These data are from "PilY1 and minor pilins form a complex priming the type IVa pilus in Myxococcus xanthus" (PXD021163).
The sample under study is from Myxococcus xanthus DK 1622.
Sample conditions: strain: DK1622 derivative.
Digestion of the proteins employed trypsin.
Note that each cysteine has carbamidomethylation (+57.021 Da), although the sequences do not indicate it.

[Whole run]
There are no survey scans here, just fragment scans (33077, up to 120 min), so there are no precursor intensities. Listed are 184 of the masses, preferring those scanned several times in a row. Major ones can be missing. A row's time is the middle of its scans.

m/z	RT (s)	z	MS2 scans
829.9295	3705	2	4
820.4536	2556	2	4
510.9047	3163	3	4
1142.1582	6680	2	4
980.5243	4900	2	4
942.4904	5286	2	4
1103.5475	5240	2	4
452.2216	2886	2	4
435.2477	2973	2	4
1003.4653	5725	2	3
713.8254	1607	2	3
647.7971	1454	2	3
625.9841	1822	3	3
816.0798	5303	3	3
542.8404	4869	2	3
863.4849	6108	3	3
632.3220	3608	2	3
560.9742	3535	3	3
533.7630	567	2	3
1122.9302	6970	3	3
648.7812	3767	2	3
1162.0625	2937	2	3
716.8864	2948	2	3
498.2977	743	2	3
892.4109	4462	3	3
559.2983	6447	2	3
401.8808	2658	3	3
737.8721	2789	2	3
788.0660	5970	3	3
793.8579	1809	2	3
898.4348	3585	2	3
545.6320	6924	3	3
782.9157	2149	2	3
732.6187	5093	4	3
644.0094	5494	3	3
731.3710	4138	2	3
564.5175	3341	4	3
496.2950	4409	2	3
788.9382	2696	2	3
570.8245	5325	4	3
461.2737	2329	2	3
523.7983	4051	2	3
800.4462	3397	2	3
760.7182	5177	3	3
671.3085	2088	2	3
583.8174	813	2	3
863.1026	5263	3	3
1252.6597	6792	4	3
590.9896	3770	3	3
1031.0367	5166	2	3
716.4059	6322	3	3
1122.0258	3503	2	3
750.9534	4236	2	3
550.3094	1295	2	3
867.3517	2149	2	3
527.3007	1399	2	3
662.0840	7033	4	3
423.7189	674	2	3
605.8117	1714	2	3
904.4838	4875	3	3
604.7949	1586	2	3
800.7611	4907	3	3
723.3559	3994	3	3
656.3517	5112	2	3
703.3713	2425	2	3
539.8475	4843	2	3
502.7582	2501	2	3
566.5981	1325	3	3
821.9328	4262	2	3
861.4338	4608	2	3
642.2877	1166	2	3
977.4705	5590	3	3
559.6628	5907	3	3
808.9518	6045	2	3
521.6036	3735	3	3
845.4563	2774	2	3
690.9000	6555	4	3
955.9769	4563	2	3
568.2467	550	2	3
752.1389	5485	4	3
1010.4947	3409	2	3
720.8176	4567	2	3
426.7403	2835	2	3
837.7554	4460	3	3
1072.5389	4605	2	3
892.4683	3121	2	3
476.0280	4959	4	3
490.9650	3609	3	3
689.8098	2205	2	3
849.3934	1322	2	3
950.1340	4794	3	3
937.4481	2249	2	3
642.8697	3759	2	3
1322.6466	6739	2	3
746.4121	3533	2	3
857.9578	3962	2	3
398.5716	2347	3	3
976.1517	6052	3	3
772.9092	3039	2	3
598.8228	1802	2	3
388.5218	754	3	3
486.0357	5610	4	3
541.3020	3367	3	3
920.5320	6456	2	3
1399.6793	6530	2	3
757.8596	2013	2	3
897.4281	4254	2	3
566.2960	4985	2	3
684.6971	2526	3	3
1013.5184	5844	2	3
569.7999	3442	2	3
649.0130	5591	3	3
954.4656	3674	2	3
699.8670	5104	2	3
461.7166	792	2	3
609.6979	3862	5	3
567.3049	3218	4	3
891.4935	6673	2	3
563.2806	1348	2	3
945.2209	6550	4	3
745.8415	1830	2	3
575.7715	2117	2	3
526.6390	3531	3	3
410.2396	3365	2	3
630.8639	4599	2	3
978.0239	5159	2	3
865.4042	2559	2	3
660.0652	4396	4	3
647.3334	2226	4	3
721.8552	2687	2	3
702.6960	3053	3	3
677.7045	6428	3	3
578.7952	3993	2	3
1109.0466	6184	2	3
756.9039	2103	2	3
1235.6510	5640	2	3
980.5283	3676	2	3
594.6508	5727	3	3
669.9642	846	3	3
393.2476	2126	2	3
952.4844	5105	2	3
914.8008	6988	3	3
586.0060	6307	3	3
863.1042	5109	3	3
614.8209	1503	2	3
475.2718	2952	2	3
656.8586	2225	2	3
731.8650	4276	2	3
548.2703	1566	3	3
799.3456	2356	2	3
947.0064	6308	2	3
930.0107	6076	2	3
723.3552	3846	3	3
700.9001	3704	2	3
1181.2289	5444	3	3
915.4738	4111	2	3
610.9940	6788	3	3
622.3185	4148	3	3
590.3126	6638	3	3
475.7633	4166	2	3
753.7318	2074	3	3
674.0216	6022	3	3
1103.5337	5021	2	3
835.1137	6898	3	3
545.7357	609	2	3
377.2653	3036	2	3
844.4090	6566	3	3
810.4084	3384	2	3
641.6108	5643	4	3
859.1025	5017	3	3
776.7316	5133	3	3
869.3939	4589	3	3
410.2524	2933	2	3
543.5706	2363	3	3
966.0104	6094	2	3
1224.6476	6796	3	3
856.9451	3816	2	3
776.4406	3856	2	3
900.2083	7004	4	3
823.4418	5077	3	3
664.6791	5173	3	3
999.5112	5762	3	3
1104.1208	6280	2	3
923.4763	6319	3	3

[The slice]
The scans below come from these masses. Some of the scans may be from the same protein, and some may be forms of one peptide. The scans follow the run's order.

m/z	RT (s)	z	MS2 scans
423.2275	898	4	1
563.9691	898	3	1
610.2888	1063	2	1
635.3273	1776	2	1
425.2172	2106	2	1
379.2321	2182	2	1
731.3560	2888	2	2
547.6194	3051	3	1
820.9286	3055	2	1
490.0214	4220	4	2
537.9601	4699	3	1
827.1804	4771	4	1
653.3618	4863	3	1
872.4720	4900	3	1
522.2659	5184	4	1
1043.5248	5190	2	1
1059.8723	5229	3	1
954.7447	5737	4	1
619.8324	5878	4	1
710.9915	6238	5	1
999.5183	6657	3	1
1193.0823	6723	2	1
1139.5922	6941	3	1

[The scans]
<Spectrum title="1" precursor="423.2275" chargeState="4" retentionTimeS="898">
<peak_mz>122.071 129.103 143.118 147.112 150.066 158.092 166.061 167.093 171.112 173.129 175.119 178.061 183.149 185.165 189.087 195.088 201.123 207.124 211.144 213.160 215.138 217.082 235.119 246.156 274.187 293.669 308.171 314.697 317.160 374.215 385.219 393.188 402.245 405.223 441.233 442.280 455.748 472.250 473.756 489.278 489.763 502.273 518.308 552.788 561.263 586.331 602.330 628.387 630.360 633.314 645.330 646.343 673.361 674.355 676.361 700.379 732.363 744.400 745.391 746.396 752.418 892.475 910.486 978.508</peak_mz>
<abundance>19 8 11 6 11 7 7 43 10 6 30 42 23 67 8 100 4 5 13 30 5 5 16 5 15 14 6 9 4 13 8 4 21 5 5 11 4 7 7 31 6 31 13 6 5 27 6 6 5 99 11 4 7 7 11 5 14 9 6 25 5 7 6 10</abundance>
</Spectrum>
ID: GHPLLGHPHASPSQVR
P(correct): 99%
Peaks accounted for:
b2: 195.088
a2: 167.093
y4: 489.278
y1: 175.119
y5: 586.331
y3: 402.245
y2: 274.187
y5(2+): 293.669
b5: 518.308
y9: 978.508
y7: 744.400
y3-NH3: 385.219
y1-NH3: 158.092
y6: 673.361
b9(2+): 473.756
y4-NH3: 472.250
int(LGH): 308.171
b11(2+): 552.788
y9(2+): 489.763
b4: 405.223
y8(2+): 441.233
int(PHAS): 393.188

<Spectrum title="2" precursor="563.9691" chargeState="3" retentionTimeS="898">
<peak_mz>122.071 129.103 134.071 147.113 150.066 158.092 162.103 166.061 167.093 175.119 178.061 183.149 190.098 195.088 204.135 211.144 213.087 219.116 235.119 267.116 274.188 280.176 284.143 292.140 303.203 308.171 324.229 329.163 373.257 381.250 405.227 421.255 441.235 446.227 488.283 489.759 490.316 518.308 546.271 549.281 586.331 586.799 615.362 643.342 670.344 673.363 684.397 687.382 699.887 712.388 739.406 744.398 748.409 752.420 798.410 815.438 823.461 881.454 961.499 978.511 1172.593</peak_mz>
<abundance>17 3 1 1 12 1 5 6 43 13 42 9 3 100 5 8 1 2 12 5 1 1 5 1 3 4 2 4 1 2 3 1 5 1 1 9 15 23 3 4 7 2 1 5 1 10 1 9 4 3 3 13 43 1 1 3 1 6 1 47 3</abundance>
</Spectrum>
The same neutral mass as scan 1, in a different charge state and at about the same time. Recurring here: that scan's y1, y2, y5, y6, y7, y8(2+), y9 and y9(2+).
ID: GHPLLGHPHASPSQVR
P(correct): 99%
Peaks accounted for:
b2: 195.088
y9: 978.511
y14(2+): 748.409
a2: 167.093
b5: 518.308
a5: 490.316
y7: 744.398
y1: 175.119
int(HP): 235.119
y6: 673.363
int(PL-CO): 183.149
y9(2+): 489.759
int(PL): 211.144
y5: 586.331
y8: 881.454
y12(2+): 643.342
y8(2+): 441.235
int(LGH): 308.171
y13(2+): 699.887
y10-H2O(2+): 549.281
b4: 405.227
y11: 1172.593
b7: 712.388
y14-H2O(2+): 739.406
int(PLLG): 381.250
int(PLL): 324.229
y11(2+): 586.799
y1-NH3: 158.092
int(PLLGHP): 615.362
int(LLGH): 421.255
b3: 292.140
y2: 274.188
a7: 684.397

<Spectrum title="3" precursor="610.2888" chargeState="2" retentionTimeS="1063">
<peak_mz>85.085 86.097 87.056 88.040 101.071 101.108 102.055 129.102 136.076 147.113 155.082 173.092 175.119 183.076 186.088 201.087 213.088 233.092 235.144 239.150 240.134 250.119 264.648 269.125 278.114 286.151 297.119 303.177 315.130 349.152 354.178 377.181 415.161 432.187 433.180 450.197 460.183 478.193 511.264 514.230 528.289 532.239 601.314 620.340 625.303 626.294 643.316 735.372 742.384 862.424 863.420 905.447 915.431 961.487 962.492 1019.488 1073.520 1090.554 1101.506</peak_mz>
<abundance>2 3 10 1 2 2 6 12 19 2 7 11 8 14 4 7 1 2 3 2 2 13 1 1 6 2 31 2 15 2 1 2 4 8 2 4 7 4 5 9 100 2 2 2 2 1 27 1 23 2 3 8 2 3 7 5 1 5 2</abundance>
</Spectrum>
ID: EANYVDPQQR
P(correct): 99%
Peaks accounted for:
y4: 528.289
b3-H2O: 297.119
y5: 643.316
y6: 742.384
Imm-Y: 136.076
b3: 315.130
b2-H2O: 183.076
int(NY-CO): 250.119
a2: 173.092
Imm-N: 87.056
y7: 905.447
y1: 175.119
b2: 201.087
b4-H2O: 460.183
int(NY): 278.114
a1: 102.055
y8: 1019.488
y4-NH3: 511.264
int(AN): 186.088
b4: 478.193
a4: 450.197
y2-NH3: 286.151
Imm-Q: 101.071
y2: 303.177
int(NYV): 377.181
int(ANY): 349.152
y5-H2O: 625.303
Imm-D: 88.040
int(PQQ): 354.178
y5-NH3: 626.294
int(DP): 213.088

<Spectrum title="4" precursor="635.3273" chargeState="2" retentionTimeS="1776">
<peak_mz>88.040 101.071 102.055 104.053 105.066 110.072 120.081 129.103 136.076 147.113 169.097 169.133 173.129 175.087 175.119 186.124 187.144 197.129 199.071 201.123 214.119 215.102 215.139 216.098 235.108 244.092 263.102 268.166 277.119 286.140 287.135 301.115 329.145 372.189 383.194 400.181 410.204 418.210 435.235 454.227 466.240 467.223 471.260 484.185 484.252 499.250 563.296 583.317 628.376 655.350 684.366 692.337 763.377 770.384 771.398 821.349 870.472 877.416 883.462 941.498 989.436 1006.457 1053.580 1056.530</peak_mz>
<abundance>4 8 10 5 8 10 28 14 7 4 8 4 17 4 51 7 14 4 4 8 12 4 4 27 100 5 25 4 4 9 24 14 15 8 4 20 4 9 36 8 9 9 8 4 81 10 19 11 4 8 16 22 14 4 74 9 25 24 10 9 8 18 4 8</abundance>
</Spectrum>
ID: GGVDAVSTVPPDR
P(correct): 99%
Peaks accounted for:
y4: 484.252
y7: 771.398
y1: 175.119
y8: 870.472
b5: 400.181
y6: 684.366
b4: 329.145
b3: 214.119
y5: 583.317
b6: 499.250
y4-H2O: 466.240
y4-NH3: 467.223
y9: 941.498
int(VDA): 286.140
y10: 1056.530
a5: 372.189
y9(2+): 471.260
a3: 186.124
Imm-D: 88.040
Further peaks fit a co-eluting peptide: DFENAEQPYR [z=2] - b2 263.102, y3 435.235, y4 563.296, y5 692.337, y6 763.377, y7 877.416, y8 1006.457

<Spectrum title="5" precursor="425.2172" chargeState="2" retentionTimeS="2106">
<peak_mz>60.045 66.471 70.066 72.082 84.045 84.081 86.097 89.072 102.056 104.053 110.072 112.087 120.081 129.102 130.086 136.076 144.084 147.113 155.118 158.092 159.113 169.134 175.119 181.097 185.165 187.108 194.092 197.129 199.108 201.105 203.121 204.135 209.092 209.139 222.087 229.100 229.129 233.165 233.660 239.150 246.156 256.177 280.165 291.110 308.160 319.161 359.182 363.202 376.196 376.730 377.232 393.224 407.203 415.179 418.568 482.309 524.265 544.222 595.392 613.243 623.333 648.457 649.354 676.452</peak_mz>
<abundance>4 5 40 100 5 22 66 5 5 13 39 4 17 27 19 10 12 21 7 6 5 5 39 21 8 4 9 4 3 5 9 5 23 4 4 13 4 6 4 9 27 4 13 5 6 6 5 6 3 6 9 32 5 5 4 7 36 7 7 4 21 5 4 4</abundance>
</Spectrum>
ID: EPVMFAR
P(correct): 99%
Peaks accounted for:
Imm-V: 72.082
Imm-P: 70.066
y1: 175.119
y4: 524.265
y3: 393.224
y2: 246.156
b2-H2O: 209.092
y5: 623.333
Imm-F: 120.081
Imm-M: 104.053
y1-NH3: 158.092
b3-H2O: 308.160
Imm-E-H2O: 84.045
int(PV-CO): 169.134
a1: 102.056
Imm-R-NH3: 112.087
y2-NH3: 229.129
int(PV): 197.129
y3-NH3: 376.196
a2: 199.108

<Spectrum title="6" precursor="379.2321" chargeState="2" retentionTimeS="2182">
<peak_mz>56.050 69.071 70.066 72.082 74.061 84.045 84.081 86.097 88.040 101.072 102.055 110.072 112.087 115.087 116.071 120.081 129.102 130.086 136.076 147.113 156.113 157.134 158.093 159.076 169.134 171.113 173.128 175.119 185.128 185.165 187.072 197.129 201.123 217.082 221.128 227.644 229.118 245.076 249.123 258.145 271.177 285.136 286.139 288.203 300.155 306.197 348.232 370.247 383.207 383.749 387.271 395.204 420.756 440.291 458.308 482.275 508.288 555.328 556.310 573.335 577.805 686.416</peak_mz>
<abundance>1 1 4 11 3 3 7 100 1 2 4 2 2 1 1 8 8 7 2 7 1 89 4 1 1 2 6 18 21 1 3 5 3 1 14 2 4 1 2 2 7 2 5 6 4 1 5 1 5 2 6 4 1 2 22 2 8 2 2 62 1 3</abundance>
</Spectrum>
ID: ALDAVLR
P(correct): 99%
Peaks accounted for:
Imm-L/I: 86.097
a2: 157.134
y5: 573.335
y4: 458.308
b2: 185.128
y1: 175.119
Imm-V: 72.082
y2-NH3: 271.177
y3: 387.271
y2: 288.203
int(DAV): 286.139
b3: 300.155
int(LD): 229.118
y1-NH3: 158.093
int(LD-CO): 201.123
int(DA): 187.072
y6: 686.416
Imm-R-NH3: 112.087
y5-NH3: 556.310
int(AV): 171.113
y5-H2O: 555.328
y3-NH3: 370.247
Imm-D: 88.040
int(DA-CO): 159.076

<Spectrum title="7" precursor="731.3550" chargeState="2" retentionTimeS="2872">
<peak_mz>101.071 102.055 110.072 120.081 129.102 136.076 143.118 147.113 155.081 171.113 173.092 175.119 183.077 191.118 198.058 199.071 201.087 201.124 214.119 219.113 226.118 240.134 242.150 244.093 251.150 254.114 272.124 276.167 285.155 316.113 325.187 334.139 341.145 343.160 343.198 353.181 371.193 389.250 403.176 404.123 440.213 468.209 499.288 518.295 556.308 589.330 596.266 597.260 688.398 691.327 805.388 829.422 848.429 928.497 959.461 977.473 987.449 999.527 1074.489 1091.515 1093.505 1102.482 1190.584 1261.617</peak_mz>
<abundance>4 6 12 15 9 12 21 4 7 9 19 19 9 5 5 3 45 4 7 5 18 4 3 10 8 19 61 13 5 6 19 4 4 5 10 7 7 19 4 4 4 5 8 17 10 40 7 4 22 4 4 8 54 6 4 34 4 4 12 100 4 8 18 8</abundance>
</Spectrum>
ID: EAAVNECVAELTR
P(correct): 99%
Peaks accounted for:
y9: 1091.515
b3: 272.124
y7: 848.429
b2: 201.087
y5: 589.330
y8: 977.473
y6: 688.398
int(AV-CO): 143.118
y3: 389.250
y1: 175.119
b3-H2O: 254.114
a2: 173.092
y10: 1190.584
y4: 518.295
y2: 276.167
y9-NH3: 1074.489
int(NE): 244.093
a4: 343.198
b2-H2O: 183.077
int(AV): 171.113
y11: 1261.617
b4-H2O: 353.181
b6-H2O: 596.266
b4: 371.193
int(VN): 214.119
a1: 102.055
int(VNE): 343.160
int(AVN): 285.155
b5-NH3: 468.209
int(NEC): 404.123
y8-H2O: 959.461
int(AAV): 242.150
Further peaks fit a co-eluting peptide: FADEAVCIGPPASK [z=2] - y1 147.113, b2 219.113, b3 334.139, y5 499.288, y6 556.308, y8 829.422, y9 928.497, y10 999.527

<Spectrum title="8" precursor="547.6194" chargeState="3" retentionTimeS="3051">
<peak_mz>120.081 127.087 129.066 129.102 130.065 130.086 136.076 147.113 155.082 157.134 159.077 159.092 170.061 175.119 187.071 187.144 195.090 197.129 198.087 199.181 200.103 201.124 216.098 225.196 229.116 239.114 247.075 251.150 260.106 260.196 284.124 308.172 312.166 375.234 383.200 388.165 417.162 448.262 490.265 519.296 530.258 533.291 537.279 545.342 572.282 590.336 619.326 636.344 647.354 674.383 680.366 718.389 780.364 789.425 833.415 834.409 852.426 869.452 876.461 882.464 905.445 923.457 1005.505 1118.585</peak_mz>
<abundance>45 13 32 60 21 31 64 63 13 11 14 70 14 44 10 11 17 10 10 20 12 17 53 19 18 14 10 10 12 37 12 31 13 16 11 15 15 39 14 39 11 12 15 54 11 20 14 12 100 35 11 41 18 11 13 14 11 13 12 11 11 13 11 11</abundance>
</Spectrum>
ID: TNLGHLESAAGAAGMIK
P(correct): 99%
Peaks accounted for:
y7: 647.354
y1: 147.113
y1-H2O: 129.102
b2: 216.098
y8: 718.389
y4: 448.262
y5: 519.296
y2: 260.196
y1-NH3: 130.086
int(LGH): 308.172
y6: 590.336
b8-H2O: 834.409
b6-NH3: 619.326
b9: 923.457
b6: 636.344
int(AGM): 260.106
int(AAG): 200.103
y10: 876.461
y9: 789.425
y11: 1005.505
b8: 852.426
b9-H2O: 905.445
b7(2+): 383.200
y12: 1118.585
b2-H2O: 198.087

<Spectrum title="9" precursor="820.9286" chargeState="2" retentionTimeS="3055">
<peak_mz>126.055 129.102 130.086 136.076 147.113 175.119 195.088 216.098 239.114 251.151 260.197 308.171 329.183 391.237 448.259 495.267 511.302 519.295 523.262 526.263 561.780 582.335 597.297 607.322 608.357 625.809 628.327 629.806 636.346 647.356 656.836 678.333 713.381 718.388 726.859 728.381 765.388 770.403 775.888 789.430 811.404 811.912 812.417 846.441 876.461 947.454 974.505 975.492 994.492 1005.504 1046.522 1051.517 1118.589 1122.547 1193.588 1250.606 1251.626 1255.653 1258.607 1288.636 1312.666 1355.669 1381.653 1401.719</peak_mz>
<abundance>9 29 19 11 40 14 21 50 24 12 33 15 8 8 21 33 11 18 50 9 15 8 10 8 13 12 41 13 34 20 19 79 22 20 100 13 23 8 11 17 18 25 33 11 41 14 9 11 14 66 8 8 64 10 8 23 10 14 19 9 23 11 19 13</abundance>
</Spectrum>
The same neutral mass as scan 8, at another charge and at about the same time. The peaks in common include scan 8's y4, y5, y7, y8, y9, y10, y11 and y12.
ID: TNLGHLESAAGAAGMIK
P(correct): 99%
Peaks accounted for:
y11: 1005.504
y12: 1118.589
b5: 523.262
b2: 216.098
y13(2+): 628.327
y10: 876.461
y1: 147.113
b6: 636.346
precursor-NH3(2+): 812.417
a5: 495.267
y2: 260.197
y1-H2O: 129.102
precursor-H2O(2+): 811.912
y14: 1312.666
b7: 765.388
b14: 1250.606
y15(2+): 713.381
y4: 448.259
int(GH): 195.088
y7: 647.356
y8: 718.388
y1-NH3: 130.086
y14(2+): 656.836
b15: 1381.653
y5: 519.295
y9: 789.430
b12(2+): 561.780
int(LGH): 308.171
b10: 994.492
y13: 1255.653
int(HL): 251.151
b14(2+): 625.809
b12: 1122.547
b13(2+): 597.297
b11(2+): 526.263
b13: 1193.588
b11: 1051.517
y3: 391.237
y16(2+): 770.403
b3: 329.183
Further peaks fit a co-eluting peptide: RGQGPETTIVHHAAPAPVAASVGVEYTAPAAPR [z=4] - y1 175.119, y5 511.302, y6 582.335, y8 846.441, y9 975.492

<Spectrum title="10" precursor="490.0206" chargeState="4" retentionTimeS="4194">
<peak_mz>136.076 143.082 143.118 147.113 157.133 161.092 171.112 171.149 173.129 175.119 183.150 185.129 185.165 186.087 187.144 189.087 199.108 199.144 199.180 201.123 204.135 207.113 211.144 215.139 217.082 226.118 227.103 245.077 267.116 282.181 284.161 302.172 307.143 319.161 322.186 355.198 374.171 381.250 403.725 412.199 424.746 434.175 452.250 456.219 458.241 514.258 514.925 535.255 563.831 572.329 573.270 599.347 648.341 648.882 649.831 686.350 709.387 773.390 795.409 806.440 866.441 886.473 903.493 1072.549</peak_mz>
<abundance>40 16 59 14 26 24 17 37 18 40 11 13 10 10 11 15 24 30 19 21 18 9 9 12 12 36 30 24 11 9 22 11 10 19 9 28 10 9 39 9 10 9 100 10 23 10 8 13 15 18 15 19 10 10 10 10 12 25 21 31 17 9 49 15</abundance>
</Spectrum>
ID: VVLSLGQDEIPPHLHFR
P(correct): 90%
Peaks accounted for:
y7(2+): 452.250
y7: 903.493
y1: 175.119
y6(2+): 403.725
a2: 171.149
y6: 806.440
b2: 199.144
y5(2+): 355.198
y4: 572.329
y5: 709.387
b4-H2O: 381.250
y2: 322.186
y7-NH3: 886.473

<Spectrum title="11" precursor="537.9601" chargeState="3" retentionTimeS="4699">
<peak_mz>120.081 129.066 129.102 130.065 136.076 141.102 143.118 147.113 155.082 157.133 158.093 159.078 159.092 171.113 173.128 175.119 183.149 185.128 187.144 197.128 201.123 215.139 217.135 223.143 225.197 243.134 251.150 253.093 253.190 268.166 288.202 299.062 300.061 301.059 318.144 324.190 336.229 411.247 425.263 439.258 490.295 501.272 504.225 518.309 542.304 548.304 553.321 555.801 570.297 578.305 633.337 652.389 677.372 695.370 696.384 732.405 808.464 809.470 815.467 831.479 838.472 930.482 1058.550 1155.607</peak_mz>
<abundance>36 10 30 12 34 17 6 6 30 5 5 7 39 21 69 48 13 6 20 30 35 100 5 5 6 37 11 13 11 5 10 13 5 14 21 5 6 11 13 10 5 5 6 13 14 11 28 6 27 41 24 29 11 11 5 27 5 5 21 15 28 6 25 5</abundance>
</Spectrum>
ID: EILTPGYWVQHLR
P(correct): 99%
Peaks accounted for:
a2: 215.139
y1: 175.119
y9(2+): 578.305
Imm-W: 159.092
b2: 243.134
Imm-Y: 136.076
y5: 652.389
y6: 838.472
y4: 553.321
y8: 1058.550
int(PGY): 318.144
y3: 425.263
y2: 288.202
b4-H2O: 439.258
int(PGYW): 504.225
y7(2+): 501.272
y9: 1155.607
y1-NH3: 158.093

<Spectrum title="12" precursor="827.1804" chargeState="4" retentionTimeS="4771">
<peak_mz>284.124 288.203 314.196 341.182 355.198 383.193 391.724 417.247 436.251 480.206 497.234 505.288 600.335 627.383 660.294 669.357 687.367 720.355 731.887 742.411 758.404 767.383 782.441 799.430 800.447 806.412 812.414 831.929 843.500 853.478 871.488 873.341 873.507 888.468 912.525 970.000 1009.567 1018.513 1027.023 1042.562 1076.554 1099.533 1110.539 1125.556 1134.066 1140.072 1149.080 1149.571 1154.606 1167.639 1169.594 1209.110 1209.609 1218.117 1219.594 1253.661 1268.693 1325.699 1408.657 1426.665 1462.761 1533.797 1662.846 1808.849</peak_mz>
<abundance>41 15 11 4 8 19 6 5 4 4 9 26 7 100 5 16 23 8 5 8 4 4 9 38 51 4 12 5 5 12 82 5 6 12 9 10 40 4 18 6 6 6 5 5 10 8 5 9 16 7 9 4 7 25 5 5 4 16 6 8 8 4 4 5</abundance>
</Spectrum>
ID: KALESASLAPADVNYIEAHGTGTPLGDPIELR
P(correct): 99%
Peaks accounted for:
y5: 627.383
b9: 871.488
b8: 800.447
int(PAD): 284.124
y9: 1009.567
y7: 799.430
y9(2+): 505.288
y23(2+): 1218.117
b7: 687.367
int(PADV): 383.193
y19(2+): 1027.023
b12: 1154.606
y13: 1325.699
b7-H2O: 669.357
y2: 288.203
y23(3+): 812.414
b9-H2O: 853.478
y17(2+): 888.468
y5(2+): 314.196
y18(2+): 970.000
y21(2+): 1134.066
y22(2+): 1169.594
int(PADVN): 497.234
y8: 912.525
b8-H2O: 782.441
y6: 742.411
b23-H2O(2+): 1140.072
y14: 1462.761
b6: 600.335
y23-NH3(2+): 1209.609
y11: 1167.639
y20(2+): 1076.554
b8-H2O(2+): 391.724
y3: 417.247
b23(2+): 1149.080
b13: 1253.661
y16(2+): 831.929
y21-NH3(2+): 1125.556
y14(2+): 731.887
y19-NH3(2+): 1018.513
y12: 1268.693
y15: 1533.797
y15-H2O(2+): 758.404
b9(2+): 436.251
y23-H2O(2+): 1209.110
y16: 1662.846

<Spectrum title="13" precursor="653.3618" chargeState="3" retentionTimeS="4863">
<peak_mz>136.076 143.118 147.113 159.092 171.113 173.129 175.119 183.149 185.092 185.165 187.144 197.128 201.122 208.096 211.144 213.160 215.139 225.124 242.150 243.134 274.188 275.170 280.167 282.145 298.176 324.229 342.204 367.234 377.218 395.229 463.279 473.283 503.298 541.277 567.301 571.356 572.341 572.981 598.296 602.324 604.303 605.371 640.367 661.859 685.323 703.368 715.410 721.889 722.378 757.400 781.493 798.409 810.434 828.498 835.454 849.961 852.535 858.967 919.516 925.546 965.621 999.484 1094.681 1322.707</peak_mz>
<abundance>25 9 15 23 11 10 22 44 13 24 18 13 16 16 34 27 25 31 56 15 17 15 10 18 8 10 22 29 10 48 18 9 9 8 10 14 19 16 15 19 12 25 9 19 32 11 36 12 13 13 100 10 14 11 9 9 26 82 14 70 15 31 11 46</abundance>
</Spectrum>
ID: LQPPSIPLISNLSGHEAGK
P(correct): 99%
Peaks accounted for:
y17(2+): 858.967
b2: 242.150
int(PPSI): 395.229
y13: 1322.707
b7-H2O: 715.410
y7: 685.323
b2-NH3: 225.124
y10: 999.484
y13(2+): 661.859
int(PPS): 282.145
y17(3+): 572.981
y6: 598.296
y1: 147.113
y3: 275.170
y16(2+): 810.434
b8-H2O: 828.498
int(PSI-H2O): 280.167
y8: 798.409
int(IPL): 324.229
y17-H2O(2+): 849.961
y5: 541.277
int(PSI): 298.176
Further peaks fit a co-eluting peptide: VLELAPIPVTVR [z=2] - y1 175.119, b2 213.160, y2 274.188, b3 342.204, y5 571.356, y7 781.493, y8 852.535, y9 965.621

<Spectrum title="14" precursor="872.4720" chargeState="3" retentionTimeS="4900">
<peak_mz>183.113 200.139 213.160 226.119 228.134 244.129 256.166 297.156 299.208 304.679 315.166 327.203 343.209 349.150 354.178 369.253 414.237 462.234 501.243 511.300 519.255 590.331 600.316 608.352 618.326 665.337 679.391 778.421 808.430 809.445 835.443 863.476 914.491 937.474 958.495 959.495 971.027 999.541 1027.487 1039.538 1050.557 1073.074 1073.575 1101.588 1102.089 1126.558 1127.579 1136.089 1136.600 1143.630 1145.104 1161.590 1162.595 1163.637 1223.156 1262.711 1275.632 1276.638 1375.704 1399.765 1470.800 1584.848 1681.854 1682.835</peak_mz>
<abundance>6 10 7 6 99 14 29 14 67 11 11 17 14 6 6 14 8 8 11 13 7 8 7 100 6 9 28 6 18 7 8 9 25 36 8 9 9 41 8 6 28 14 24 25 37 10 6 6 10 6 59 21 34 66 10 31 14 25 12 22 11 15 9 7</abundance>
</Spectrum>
ID: VAGVSGFGLSGVNAHVLIEEAPPAPAR
P(correct): 99%
Peaks accounted for:
y6: 608.352
b3: 228.134
a4: 299.208
y11: 1163.637
y23(2+): 1145.104
y20(2+): 999.541
b23(2+) M+1: 1102.089
y9: 937.474
y12: 1262.711
y10: 1050.557
y7: 679.391
y18(2+): 914.491
b23(2+): 1101.588
y21(2+) M+1: 1073.575
y13: 1399.765
y8: 808.430
b4: 327.203
y15: 1584.848
y21(2+): 1073.074
int(GVS): 244.129
y3: 343.209
y5: 511.300
int(AGVS): 315.166
y6(2+): 304.679
y14: 1470.800
y23-NH3(2+): 1136.600
a3: 200.139
y25(2+): 1223.156
y19(2+): 971.027
a7: 590.331
b5: 414.237
int(VL): 213.160
b7-H2O: 600.316
b7: 618.326
b13-H2O: 1127.579
int(GVS-H2O): 226.119
int(SGFG): 349.150
y23-H2O(2+): 1136.089

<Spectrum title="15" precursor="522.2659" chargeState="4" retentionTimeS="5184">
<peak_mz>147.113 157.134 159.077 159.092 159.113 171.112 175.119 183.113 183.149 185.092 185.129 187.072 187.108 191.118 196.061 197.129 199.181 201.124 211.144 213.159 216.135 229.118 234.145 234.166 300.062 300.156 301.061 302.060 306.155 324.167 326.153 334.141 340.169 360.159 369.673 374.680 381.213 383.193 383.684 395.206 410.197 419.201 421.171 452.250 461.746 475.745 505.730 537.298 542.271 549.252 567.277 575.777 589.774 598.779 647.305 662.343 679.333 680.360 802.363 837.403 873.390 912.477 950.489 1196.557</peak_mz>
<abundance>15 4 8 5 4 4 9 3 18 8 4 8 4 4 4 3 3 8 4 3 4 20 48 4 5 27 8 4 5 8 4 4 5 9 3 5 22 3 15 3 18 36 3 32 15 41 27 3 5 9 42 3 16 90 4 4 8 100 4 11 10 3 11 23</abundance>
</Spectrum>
ID: VSHAFHSALMDPILDAFSK
P(correct): 99%
Peaks accounted for:
y6: 680.360
b11(2+): 598.779
y2: 234.145
y5: 567.277
b9(2+): 475.745
b8(2+): 419.201
y4: 452.250
int(LDA): 300.156
b11: 1196.557
y3: 381.213
int(LD): 229.118
b8-H2O(2+): 410.197
int(PI-CO): 183.149
b11-H2O(2+): 589.774
b7(2+): 383.684
y1: 147.113
b9: 950.489
b8: 837.403
int(LMD): 360.159
b6: 679.333
b3: 324.167
int(DA): 187.072
int(LD-CO): 201.124
int(SA): 159.077
b3-H2O: 306.155
b7-H2O(2+): 374.680
b6(2+): 340.169
b5: 542.271
int(PI): 211.144
y2-H2O: 216.135
b12(2+): 647.305
int(AL): 185.129
int(AL-CO): 157.134
int(DAF): 334.141
a2: 159.113
b2: 187.108
b4: 395.206
int(DAFS): 421.171

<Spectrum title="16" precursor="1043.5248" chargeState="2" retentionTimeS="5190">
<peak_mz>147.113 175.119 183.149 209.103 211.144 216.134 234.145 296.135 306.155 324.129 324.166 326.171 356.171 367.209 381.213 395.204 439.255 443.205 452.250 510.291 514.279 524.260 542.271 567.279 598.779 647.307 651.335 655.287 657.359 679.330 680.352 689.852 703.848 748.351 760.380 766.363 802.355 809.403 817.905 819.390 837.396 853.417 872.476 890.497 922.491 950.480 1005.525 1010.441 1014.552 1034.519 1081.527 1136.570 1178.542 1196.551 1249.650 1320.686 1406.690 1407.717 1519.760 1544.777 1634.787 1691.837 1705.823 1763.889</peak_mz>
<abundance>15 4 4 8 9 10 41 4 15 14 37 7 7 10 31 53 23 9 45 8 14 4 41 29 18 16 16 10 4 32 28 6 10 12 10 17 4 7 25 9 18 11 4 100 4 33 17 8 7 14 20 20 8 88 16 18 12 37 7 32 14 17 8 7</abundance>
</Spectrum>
Same neutral mass as scan 15, in a different charge state and at about the same time. The peaks in common include that scan's b11, b11(2+), b12(2+), y1, y2, y3, y4 and y5.
ID: VSHAFHSALMDPILDAFSK
P(correct): 99%
Peaks accounted for:
y8: 890.497
b11: 1196.551
b4: 395.204
y4: 452.250
b5: 542.271
y2: 234.145
b3: 324.166
y13: 1407.717
b9: 950.480
y14: 1544.777
b6: 679.330
y3: 381.213
y5: 567.279
b15(2+): 817.905
int(DPIL): 439.255
b10: 1081.527
y10: 1136.570
y12: 1320.686
b8: 837.396
b11(2+): 598.779
y15: 1691.837
b7: 766.363
y9: 1005.525
b12(2+): 647.307
a6: 651.335
y11: 1249.650
b3-H2O: 306.155
y1: 147.113
precursor-H2O(2+): 1034.519
b15: 1634.787
a5: 514.279
b7-H2O: 748.351
b13: 1406.690
b16(2+): 853.417
b13(2+): 703.848
a4: 367.209
y2-H2O: 216.134
b8-H2O: 819.390
int(SHAF): 443.205
int(PI): 211.144
b11-H2O: 1178.542
int(HA): 209.103
b16: 1705.823
int(PILDA): 510.291
int(HAF): 356.171
a8: 809.403
int(DPI): 326.171
b14: 1519.760
int(PILDAF): 657.359
int(PI-CO): 183.149
int(SHA): 296.135
b5-H2O: 524.260
a9: 922.491

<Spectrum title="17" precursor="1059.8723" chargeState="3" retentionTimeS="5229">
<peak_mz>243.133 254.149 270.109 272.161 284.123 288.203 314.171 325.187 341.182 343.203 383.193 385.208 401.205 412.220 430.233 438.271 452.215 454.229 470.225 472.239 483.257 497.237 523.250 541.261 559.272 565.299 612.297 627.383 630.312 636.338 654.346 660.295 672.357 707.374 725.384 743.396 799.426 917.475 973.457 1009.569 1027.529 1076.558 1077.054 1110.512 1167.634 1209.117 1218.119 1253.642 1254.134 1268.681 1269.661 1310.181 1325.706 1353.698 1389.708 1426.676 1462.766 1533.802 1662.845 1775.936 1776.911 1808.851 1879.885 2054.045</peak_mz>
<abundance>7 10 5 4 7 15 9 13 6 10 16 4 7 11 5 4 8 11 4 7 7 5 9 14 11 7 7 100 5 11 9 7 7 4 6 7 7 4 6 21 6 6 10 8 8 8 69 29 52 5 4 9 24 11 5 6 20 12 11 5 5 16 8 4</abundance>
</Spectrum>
Compared with scan 12, this peptide measures about 128.10 Da lighter. Shared peaks include scan 12's y11, y12, y13, y14, y15, y16, y20(2+) and y23(2+). Shifted by that mass: scan 12's b6 to 472.239 (b5 here), b7 to 559.272 (b6 here), b8 to 672.357 (b7 here), b9 to 743.396 (b8 here).
ID: ALESASLAPADVNYIEAHGTGTPLGDPIELR
P(correct): 99%
Peaks accounted for:
y5: 627.383
y23(2+): 1218.119
y24(2+) M+1: 1254.134
y24(2+): 1253.642
y13: 1325.706
y9: 1009.569
y14: 1462.766
b4-H2O: 383.193
y2: 288.203
b6-H2O: 541.261
y15: 1533.802
y16: 1662.845
b5-H2O: 454.229
y26(2+): 1353.698
b6: 559.272
y20(2+) M+1: 1077.054
int(ASL-H2O): 254.149
b3: 314.171
b7-H2O: 654.346
y25(2+): 1310.181
y23-H2O(2+): 1209.117
y11: 1167.634
int(LE): 243.133
y7: 799.426
b5: 472.239
b4: 401.205
int(PADVNY): 660.295
b8: 743.396
b7: 672.357
int(PAD): 284.123
y20(2+): 1076.558
b8-H2O: 725.384
y12: 1268.681
y17: 1775.936
int(GDP): 270.109
int(PADVN): 497.237
int(ASL): 272.161

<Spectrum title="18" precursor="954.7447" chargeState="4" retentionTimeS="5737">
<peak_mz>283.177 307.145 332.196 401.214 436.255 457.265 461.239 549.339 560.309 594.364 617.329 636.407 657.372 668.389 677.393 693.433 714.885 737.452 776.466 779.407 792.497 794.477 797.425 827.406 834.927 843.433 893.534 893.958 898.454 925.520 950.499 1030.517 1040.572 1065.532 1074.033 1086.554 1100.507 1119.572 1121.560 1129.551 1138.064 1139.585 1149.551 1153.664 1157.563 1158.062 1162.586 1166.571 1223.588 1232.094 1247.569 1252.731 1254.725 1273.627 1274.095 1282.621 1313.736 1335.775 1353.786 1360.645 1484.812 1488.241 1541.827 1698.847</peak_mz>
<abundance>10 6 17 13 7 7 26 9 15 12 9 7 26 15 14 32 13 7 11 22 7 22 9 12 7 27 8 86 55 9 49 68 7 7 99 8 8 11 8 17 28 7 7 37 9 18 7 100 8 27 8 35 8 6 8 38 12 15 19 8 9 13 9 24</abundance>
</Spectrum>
ID: AFLEVGPKPTLVTMGQSCITQEDTLWVGSLRPER
P(correct): 99%
Peaks accounted for:
y20(2+): 1166.571
y18(2+): 1074.033
y15(2+): 893.958
y17(2+): 1030.517
y16(2+): 950.499
y22(2+): 1282.621
b11: 1153.664
b12: 1252.731
y19(2+): 1138.064
y14(2+): 843.433
y21(2+): 1232.094
b4: 461.239
y11(2+): 657.372
y13(2+): 779.407
b13: 1353.786
y20-NH3(2+): 1158.062
b3: 332.196
y19-NH3(2+): 1129.551
b13-H2O: 1335.775
b5: 560.309
b13-H2O(2+): 668.389
b13(2+): 677.393
y12(2+): 714.885
y3: 401.214
y11: 1313.736
int(GPK): 283.177
y7-NH3: 797.425
b6: 617.329
b14: 1484.812
y20-H2O(2+): 1157.563
b15: 1541.827
y22-NH3(2+): 1274.095
y21-NH3(2+): 1223.588
b21-NH3(2+): 1121.560
int(PKPTLV): 636.407
y14-NH3(2+): 834.927
y8(2+): 457.265
b10: 1040.572

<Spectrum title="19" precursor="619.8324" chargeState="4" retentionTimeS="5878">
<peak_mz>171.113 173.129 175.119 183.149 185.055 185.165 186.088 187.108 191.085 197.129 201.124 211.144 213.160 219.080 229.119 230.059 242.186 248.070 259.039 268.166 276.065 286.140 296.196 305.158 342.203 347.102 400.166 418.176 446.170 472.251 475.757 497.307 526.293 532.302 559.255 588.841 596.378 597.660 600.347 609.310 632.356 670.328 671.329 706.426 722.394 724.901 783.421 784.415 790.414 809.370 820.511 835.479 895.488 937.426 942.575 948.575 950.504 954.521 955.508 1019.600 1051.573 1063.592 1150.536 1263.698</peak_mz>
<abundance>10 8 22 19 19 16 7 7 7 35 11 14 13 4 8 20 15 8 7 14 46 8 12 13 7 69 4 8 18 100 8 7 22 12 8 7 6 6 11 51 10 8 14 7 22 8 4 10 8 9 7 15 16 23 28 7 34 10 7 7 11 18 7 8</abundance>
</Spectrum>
ID: CDAVLKPLMGQSLIDLLHPAER
P(correct): 99%
Peaks accounted for:
y4: 472.251
b3: 347.102
y5: 609.310
b2: 276.065
y8: 950.504
y1: 175.119
y6: 722.394
int(PL-CO): 183.149
y9: 1063.592
b4: 446.170
int(VL-CO): 185.165
y16(2+): 895.488
int(LK): 242.186
y7: 835.479
int(PL): 211.144
y5(2+): 305.158
int(VL): 213.160
y9(2+): 532.302
int(SL): 201.124
b19(2+): 1051.573
int(AV): 171.113
y11(2+): 632.356
a4: 418.176
y8(2+): 475.757
y11: 1263.698
int(SL-CO): 173.129
y13(2+): 724.901
b6-NH3: 670.328
b5: 559.255
int(DAV): 286.140
a2: 248.070
y14(2+): 790.414
int(ID): 229.119
int(GQ): 186.088
int(LID): 342.203
y10(2+): 588.841

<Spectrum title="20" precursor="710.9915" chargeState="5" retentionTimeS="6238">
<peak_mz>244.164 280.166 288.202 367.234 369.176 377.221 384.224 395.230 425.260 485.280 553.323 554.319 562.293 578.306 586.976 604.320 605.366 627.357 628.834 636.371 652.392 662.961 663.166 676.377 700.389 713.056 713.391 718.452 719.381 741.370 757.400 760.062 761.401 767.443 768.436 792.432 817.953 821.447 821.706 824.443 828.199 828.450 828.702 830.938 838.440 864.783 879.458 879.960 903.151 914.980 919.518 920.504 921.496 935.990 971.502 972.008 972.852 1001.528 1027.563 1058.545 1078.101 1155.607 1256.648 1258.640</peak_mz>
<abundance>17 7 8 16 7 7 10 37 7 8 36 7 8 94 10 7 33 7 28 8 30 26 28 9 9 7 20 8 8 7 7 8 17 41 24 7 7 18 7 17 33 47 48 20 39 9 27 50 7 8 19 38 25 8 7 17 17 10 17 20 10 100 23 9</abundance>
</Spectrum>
Against scan 11, this peptide measures about 1939.06 Da heavier. The peaks in common include scan 11's y2, y3, y4, y5, y8, y9 and y9(2+).
ID: LQPPSIPLISNLSGHEAGKEILTPGYWVQHLR
P(correct): 90%
Peaks accounted for:
y9: 1155.607
y9(2+): 578.306
int(PPSI): 395.230
y4: 553.323
int(PPSIPL): 605.366
y5: 652.392
y10(2+): 628.834
y10: 1256.648
y8: 1058.545
y6-NH3: 821.447
y7: 1001.528
y11-H2O(2+): 676.377
y23(3+): 864.783
b6: 636.371
y20(3+): 760.062
y2: 288.202
y3: 425.260
y6(3+): 280.166

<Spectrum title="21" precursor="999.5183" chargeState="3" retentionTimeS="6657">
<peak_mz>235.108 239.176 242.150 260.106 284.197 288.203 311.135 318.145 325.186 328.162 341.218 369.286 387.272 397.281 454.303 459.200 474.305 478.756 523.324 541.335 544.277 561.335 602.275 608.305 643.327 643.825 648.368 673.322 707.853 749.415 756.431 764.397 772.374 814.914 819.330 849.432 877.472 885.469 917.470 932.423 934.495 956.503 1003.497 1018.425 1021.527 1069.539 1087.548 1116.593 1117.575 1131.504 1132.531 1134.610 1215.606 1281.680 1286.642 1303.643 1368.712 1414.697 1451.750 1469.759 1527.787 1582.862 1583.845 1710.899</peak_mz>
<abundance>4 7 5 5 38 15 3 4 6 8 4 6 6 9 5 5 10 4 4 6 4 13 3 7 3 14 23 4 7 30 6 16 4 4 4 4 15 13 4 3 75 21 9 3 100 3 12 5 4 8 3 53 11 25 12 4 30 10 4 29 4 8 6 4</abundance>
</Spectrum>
ID: LAVLGSSQEAMQAQLTSFLSGQTSSSVLR
P(correct): 99%
Peaks accounted for:
y10: 1021.527
y9: 934.495
y11: 1134.610
b3: 284.197
y7: 749.415
y13: 1368.712
y14: 1469.759
y12: 1281.680
y6: 648.368
b10: 956.503
y8: 877.472
y2: 288.203
y5: 561.335
b9: 885.469
b13: 1286.642
b11: 1087.548
b12: 1215.606
y4: 474.305
b14: 1414.697
b4: 397.281
int(QAQ): 328.162
a4: 369.286
b8: 756.431
y3: 387.272
b6: 541.335
int(MQ): 260.106
y11-H2O: 1116.593
int(QL): 242.150
b5: 454.303
int(MQAQ): 459.200
int(AVLG): 341.218
y11-NH3: 1117.575
b6-H2O: 523.324
int(SF): 235.108
y9-NH3: 917.470
y14-H2O: 1451.750
b15: 1527.787
y16: 1710.899
b11-H2O: 1069.539

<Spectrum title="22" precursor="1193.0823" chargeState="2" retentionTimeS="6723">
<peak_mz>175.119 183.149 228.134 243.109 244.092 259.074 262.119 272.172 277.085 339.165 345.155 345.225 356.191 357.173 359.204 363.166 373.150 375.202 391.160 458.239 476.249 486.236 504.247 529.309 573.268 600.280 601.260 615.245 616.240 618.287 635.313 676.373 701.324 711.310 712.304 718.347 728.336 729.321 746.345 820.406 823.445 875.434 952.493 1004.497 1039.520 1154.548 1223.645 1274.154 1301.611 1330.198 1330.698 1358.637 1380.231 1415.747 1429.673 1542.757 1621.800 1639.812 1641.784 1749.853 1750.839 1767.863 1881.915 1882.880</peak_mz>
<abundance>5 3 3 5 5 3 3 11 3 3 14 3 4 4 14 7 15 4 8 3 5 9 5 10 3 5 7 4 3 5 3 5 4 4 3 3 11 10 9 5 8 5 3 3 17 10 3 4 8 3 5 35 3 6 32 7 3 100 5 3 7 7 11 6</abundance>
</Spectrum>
ID: EGGFLNQPIAGFDSEFFGLSPR
P(correct): 99%
Peaks accounted for:
y15: 1639.812
y12: 1358.637
y13: 1429.673
y9: 1039.520
b4-H2O: 373.150
y3: 359.204
y2: 272.172
b7-H2O: 728.336
y17: 1881.915
b7-NH3: 729.321
y10: 1154.548
y5: 529.309
b7: 746.345
b5-H2O: 486.236
b4: 391.160
y11: 1301.611
y7: 823.445
y14: 1542.757
y16: 1767.863
y16-NH3: 1750.839
b6-NH3: 601.260
a4: 363.166
y15(2+): 820.406
b3: 244.092
int(NQ): 243.109
a5: 476.249
b6-H2O: 600.280
y6: 676.373
y1: 175.119
b5: 504.247
b6: 618.287
y16-H2O(2+): 875.434
int(FLN): 375.202
int(LNQ): 356.191
int(GGF): 262.119
y15-H2O: 1621.800
y8: 952.493
y16-H2O: 1749.853
int(LN): 228.134
a7: 718.347

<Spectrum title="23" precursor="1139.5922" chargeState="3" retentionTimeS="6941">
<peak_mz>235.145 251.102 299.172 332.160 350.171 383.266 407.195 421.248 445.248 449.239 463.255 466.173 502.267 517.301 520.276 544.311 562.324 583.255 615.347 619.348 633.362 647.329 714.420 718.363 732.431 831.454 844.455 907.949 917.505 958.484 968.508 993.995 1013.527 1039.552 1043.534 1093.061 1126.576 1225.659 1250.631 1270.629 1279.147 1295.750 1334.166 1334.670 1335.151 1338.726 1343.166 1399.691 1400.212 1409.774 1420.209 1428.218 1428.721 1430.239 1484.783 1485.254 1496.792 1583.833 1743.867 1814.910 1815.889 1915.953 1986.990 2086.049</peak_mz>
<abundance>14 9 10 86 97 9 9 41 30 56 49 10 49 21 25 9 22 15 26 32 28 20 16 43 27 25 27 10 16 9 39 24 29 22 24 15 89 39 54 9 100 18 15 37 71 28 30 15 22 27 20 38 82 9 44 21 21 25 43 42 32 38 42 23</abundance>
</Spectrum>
ID: VSYVLGLQGPSMVVATACSSALVSAHLACQALR
P(correct): 99%
Peaks accounted for:
y25(2+): 1279.147
b3: 350.171
y10: 1126.576
b3-H2O: 332.160
y28(2+) M+1: 1428.721
b4: 449.239
y24(2+): 1250.631
int(SYVL): 463.255
y29(2+): 1484.783
y16: 1743.867
y6: 718.363
y19: 1986.990
y17: 1814.910
a4: 421.248
y8: 968.508
y11: 1225.659
y18: 1915.953
y28(2+): 1428.218
y26-NH3(2+): 1334.670
b18-H2O: 1815.889
b6: 619.348
y26(2+): 1343.166
y12: 1338.726
b7: 732.431
y13: 1409.774
y9(2+): 520.276
y7: 831.454
y15: 1583.833
y20(2+): 1043.534
y19(2+): 993.995
y20: 2086.049
y9: 1039.552
b5: 562.324
y14: 1496.792
y5: 647.329
b9: 917.505
b7-H2O: 714.420
y26-H2O(2+): 1334.166
y27(2+): 1399.691
y21(2+): 1093.061
int(GLQ): 299.172
y17(2+): 907.949
y18(2+): 958.484
int(VLGL): 383.266
b5-H2O: 544.311
y25-NH3(2+): 1270.629
int(SY): 251.102

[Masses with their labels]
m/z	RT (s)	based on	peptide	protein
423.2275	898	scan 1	GHPLLGHPHASPSQVR	Polyketide synthase (Q1D4F6)
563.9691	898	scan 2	GHPLLGHPHASPSQVR	Polyketide synthase (Q1D4F6)
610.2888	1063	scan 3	EANYVDPQQR	Polyketide synthase (Q1D4F6)
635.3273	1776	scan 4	GGVDAVSTVPPDR	Polyketide synthase (Q1D4F6)
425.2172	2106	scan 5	EPVMFAR	Polyketide synthase (Q1D4F6)
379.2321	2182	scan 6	ALDAVLR	Polyketide synthase (Q1D4F6)
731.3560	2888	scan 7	EAAVNECVAELTR	Polyketide synthase (Q1D4F6)
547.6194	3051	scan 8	TNLGHLESAAGAAGMIK	Polyketide synthase (Q1D4F6)
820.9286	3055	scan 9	TNLGHLESAAGAAGMIK	Polyketide synthase (Q1D4F6)
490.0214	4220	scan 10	VVLSLGQDEIPPHLHFR	Polyketide synthase (Q1D4F6)
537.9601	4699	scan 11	EILTPGYWVQHLR	Polyketide synthase (Q1D4F6)
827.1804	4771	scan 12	KALESASLAPADVNYIEAHGTGTPLGDPIELR	Polyketide synthase (Q1D4F6)
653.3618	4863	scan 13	LQPPSIPLISNLSGHEAGK	Polyketide synthase (Q1D4F6)
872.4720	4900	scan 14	VAGVSGFGLSGVNAHVLIEEAPPAPAR	Polyketide synthase (Q1D4F6)
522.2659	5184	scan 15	VSHAFHSALMDPILDAFSK	Polyketide synthase (Q1D4F6)
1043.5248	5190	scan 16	VSHAFHSALMDPILDAFSK	Polyketide synthase (Q1D4F6)
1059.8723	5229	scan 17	ALESASLAPADVNYIEAHGTGTPLGDPIELR	Polyketide synthase (Q1D4F6)
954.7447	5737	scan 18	AFLEVGPKPTLVTMGQSCITQEDTLWVGSLRPER	Polyketide synthase (Q1D4F6)
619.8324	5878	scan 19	CDAVLKPLMGQSLIDLLHPAER	Polyketide synthase (Q1D4F6)
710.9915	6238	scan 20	LQPPSIPLISNLSGHEAGKEILTPGYWVQHLR	Polyketide synthase (Q1D4F6)
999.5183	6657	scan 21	LAVLGSSQEAMQAQLTSFLSGQTSSSVLR	Polyketide synthase (Q1D4F6)
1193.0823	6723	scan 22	EGGFLNQPIAGFDSEFFGLSPR	Polyketide synthase (Q1D4F6)
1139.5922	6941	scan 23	VSYVLGLQGPSMVVATACSSALVSAHLACQALR	Polyketide synthase (Q1D4F6)

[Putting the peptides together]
- Scans 1, 2, 3, 4, 5, 6, 7, 8, 9, 10, 11, 12, 13, 14, 15, 16, 17, 18, 19, 20, 21, 22 and 23: 20 peptides of Polyketide synthase (MXAN_4292, Q1D4F6). These scans cover residues 57-69, 90-121, 186-218, 320-358, 374-407, 437-463, 524-552, 593-614, 733-745, 755-773, 780-818, 830-863 and 934-949 of its 1843 residues.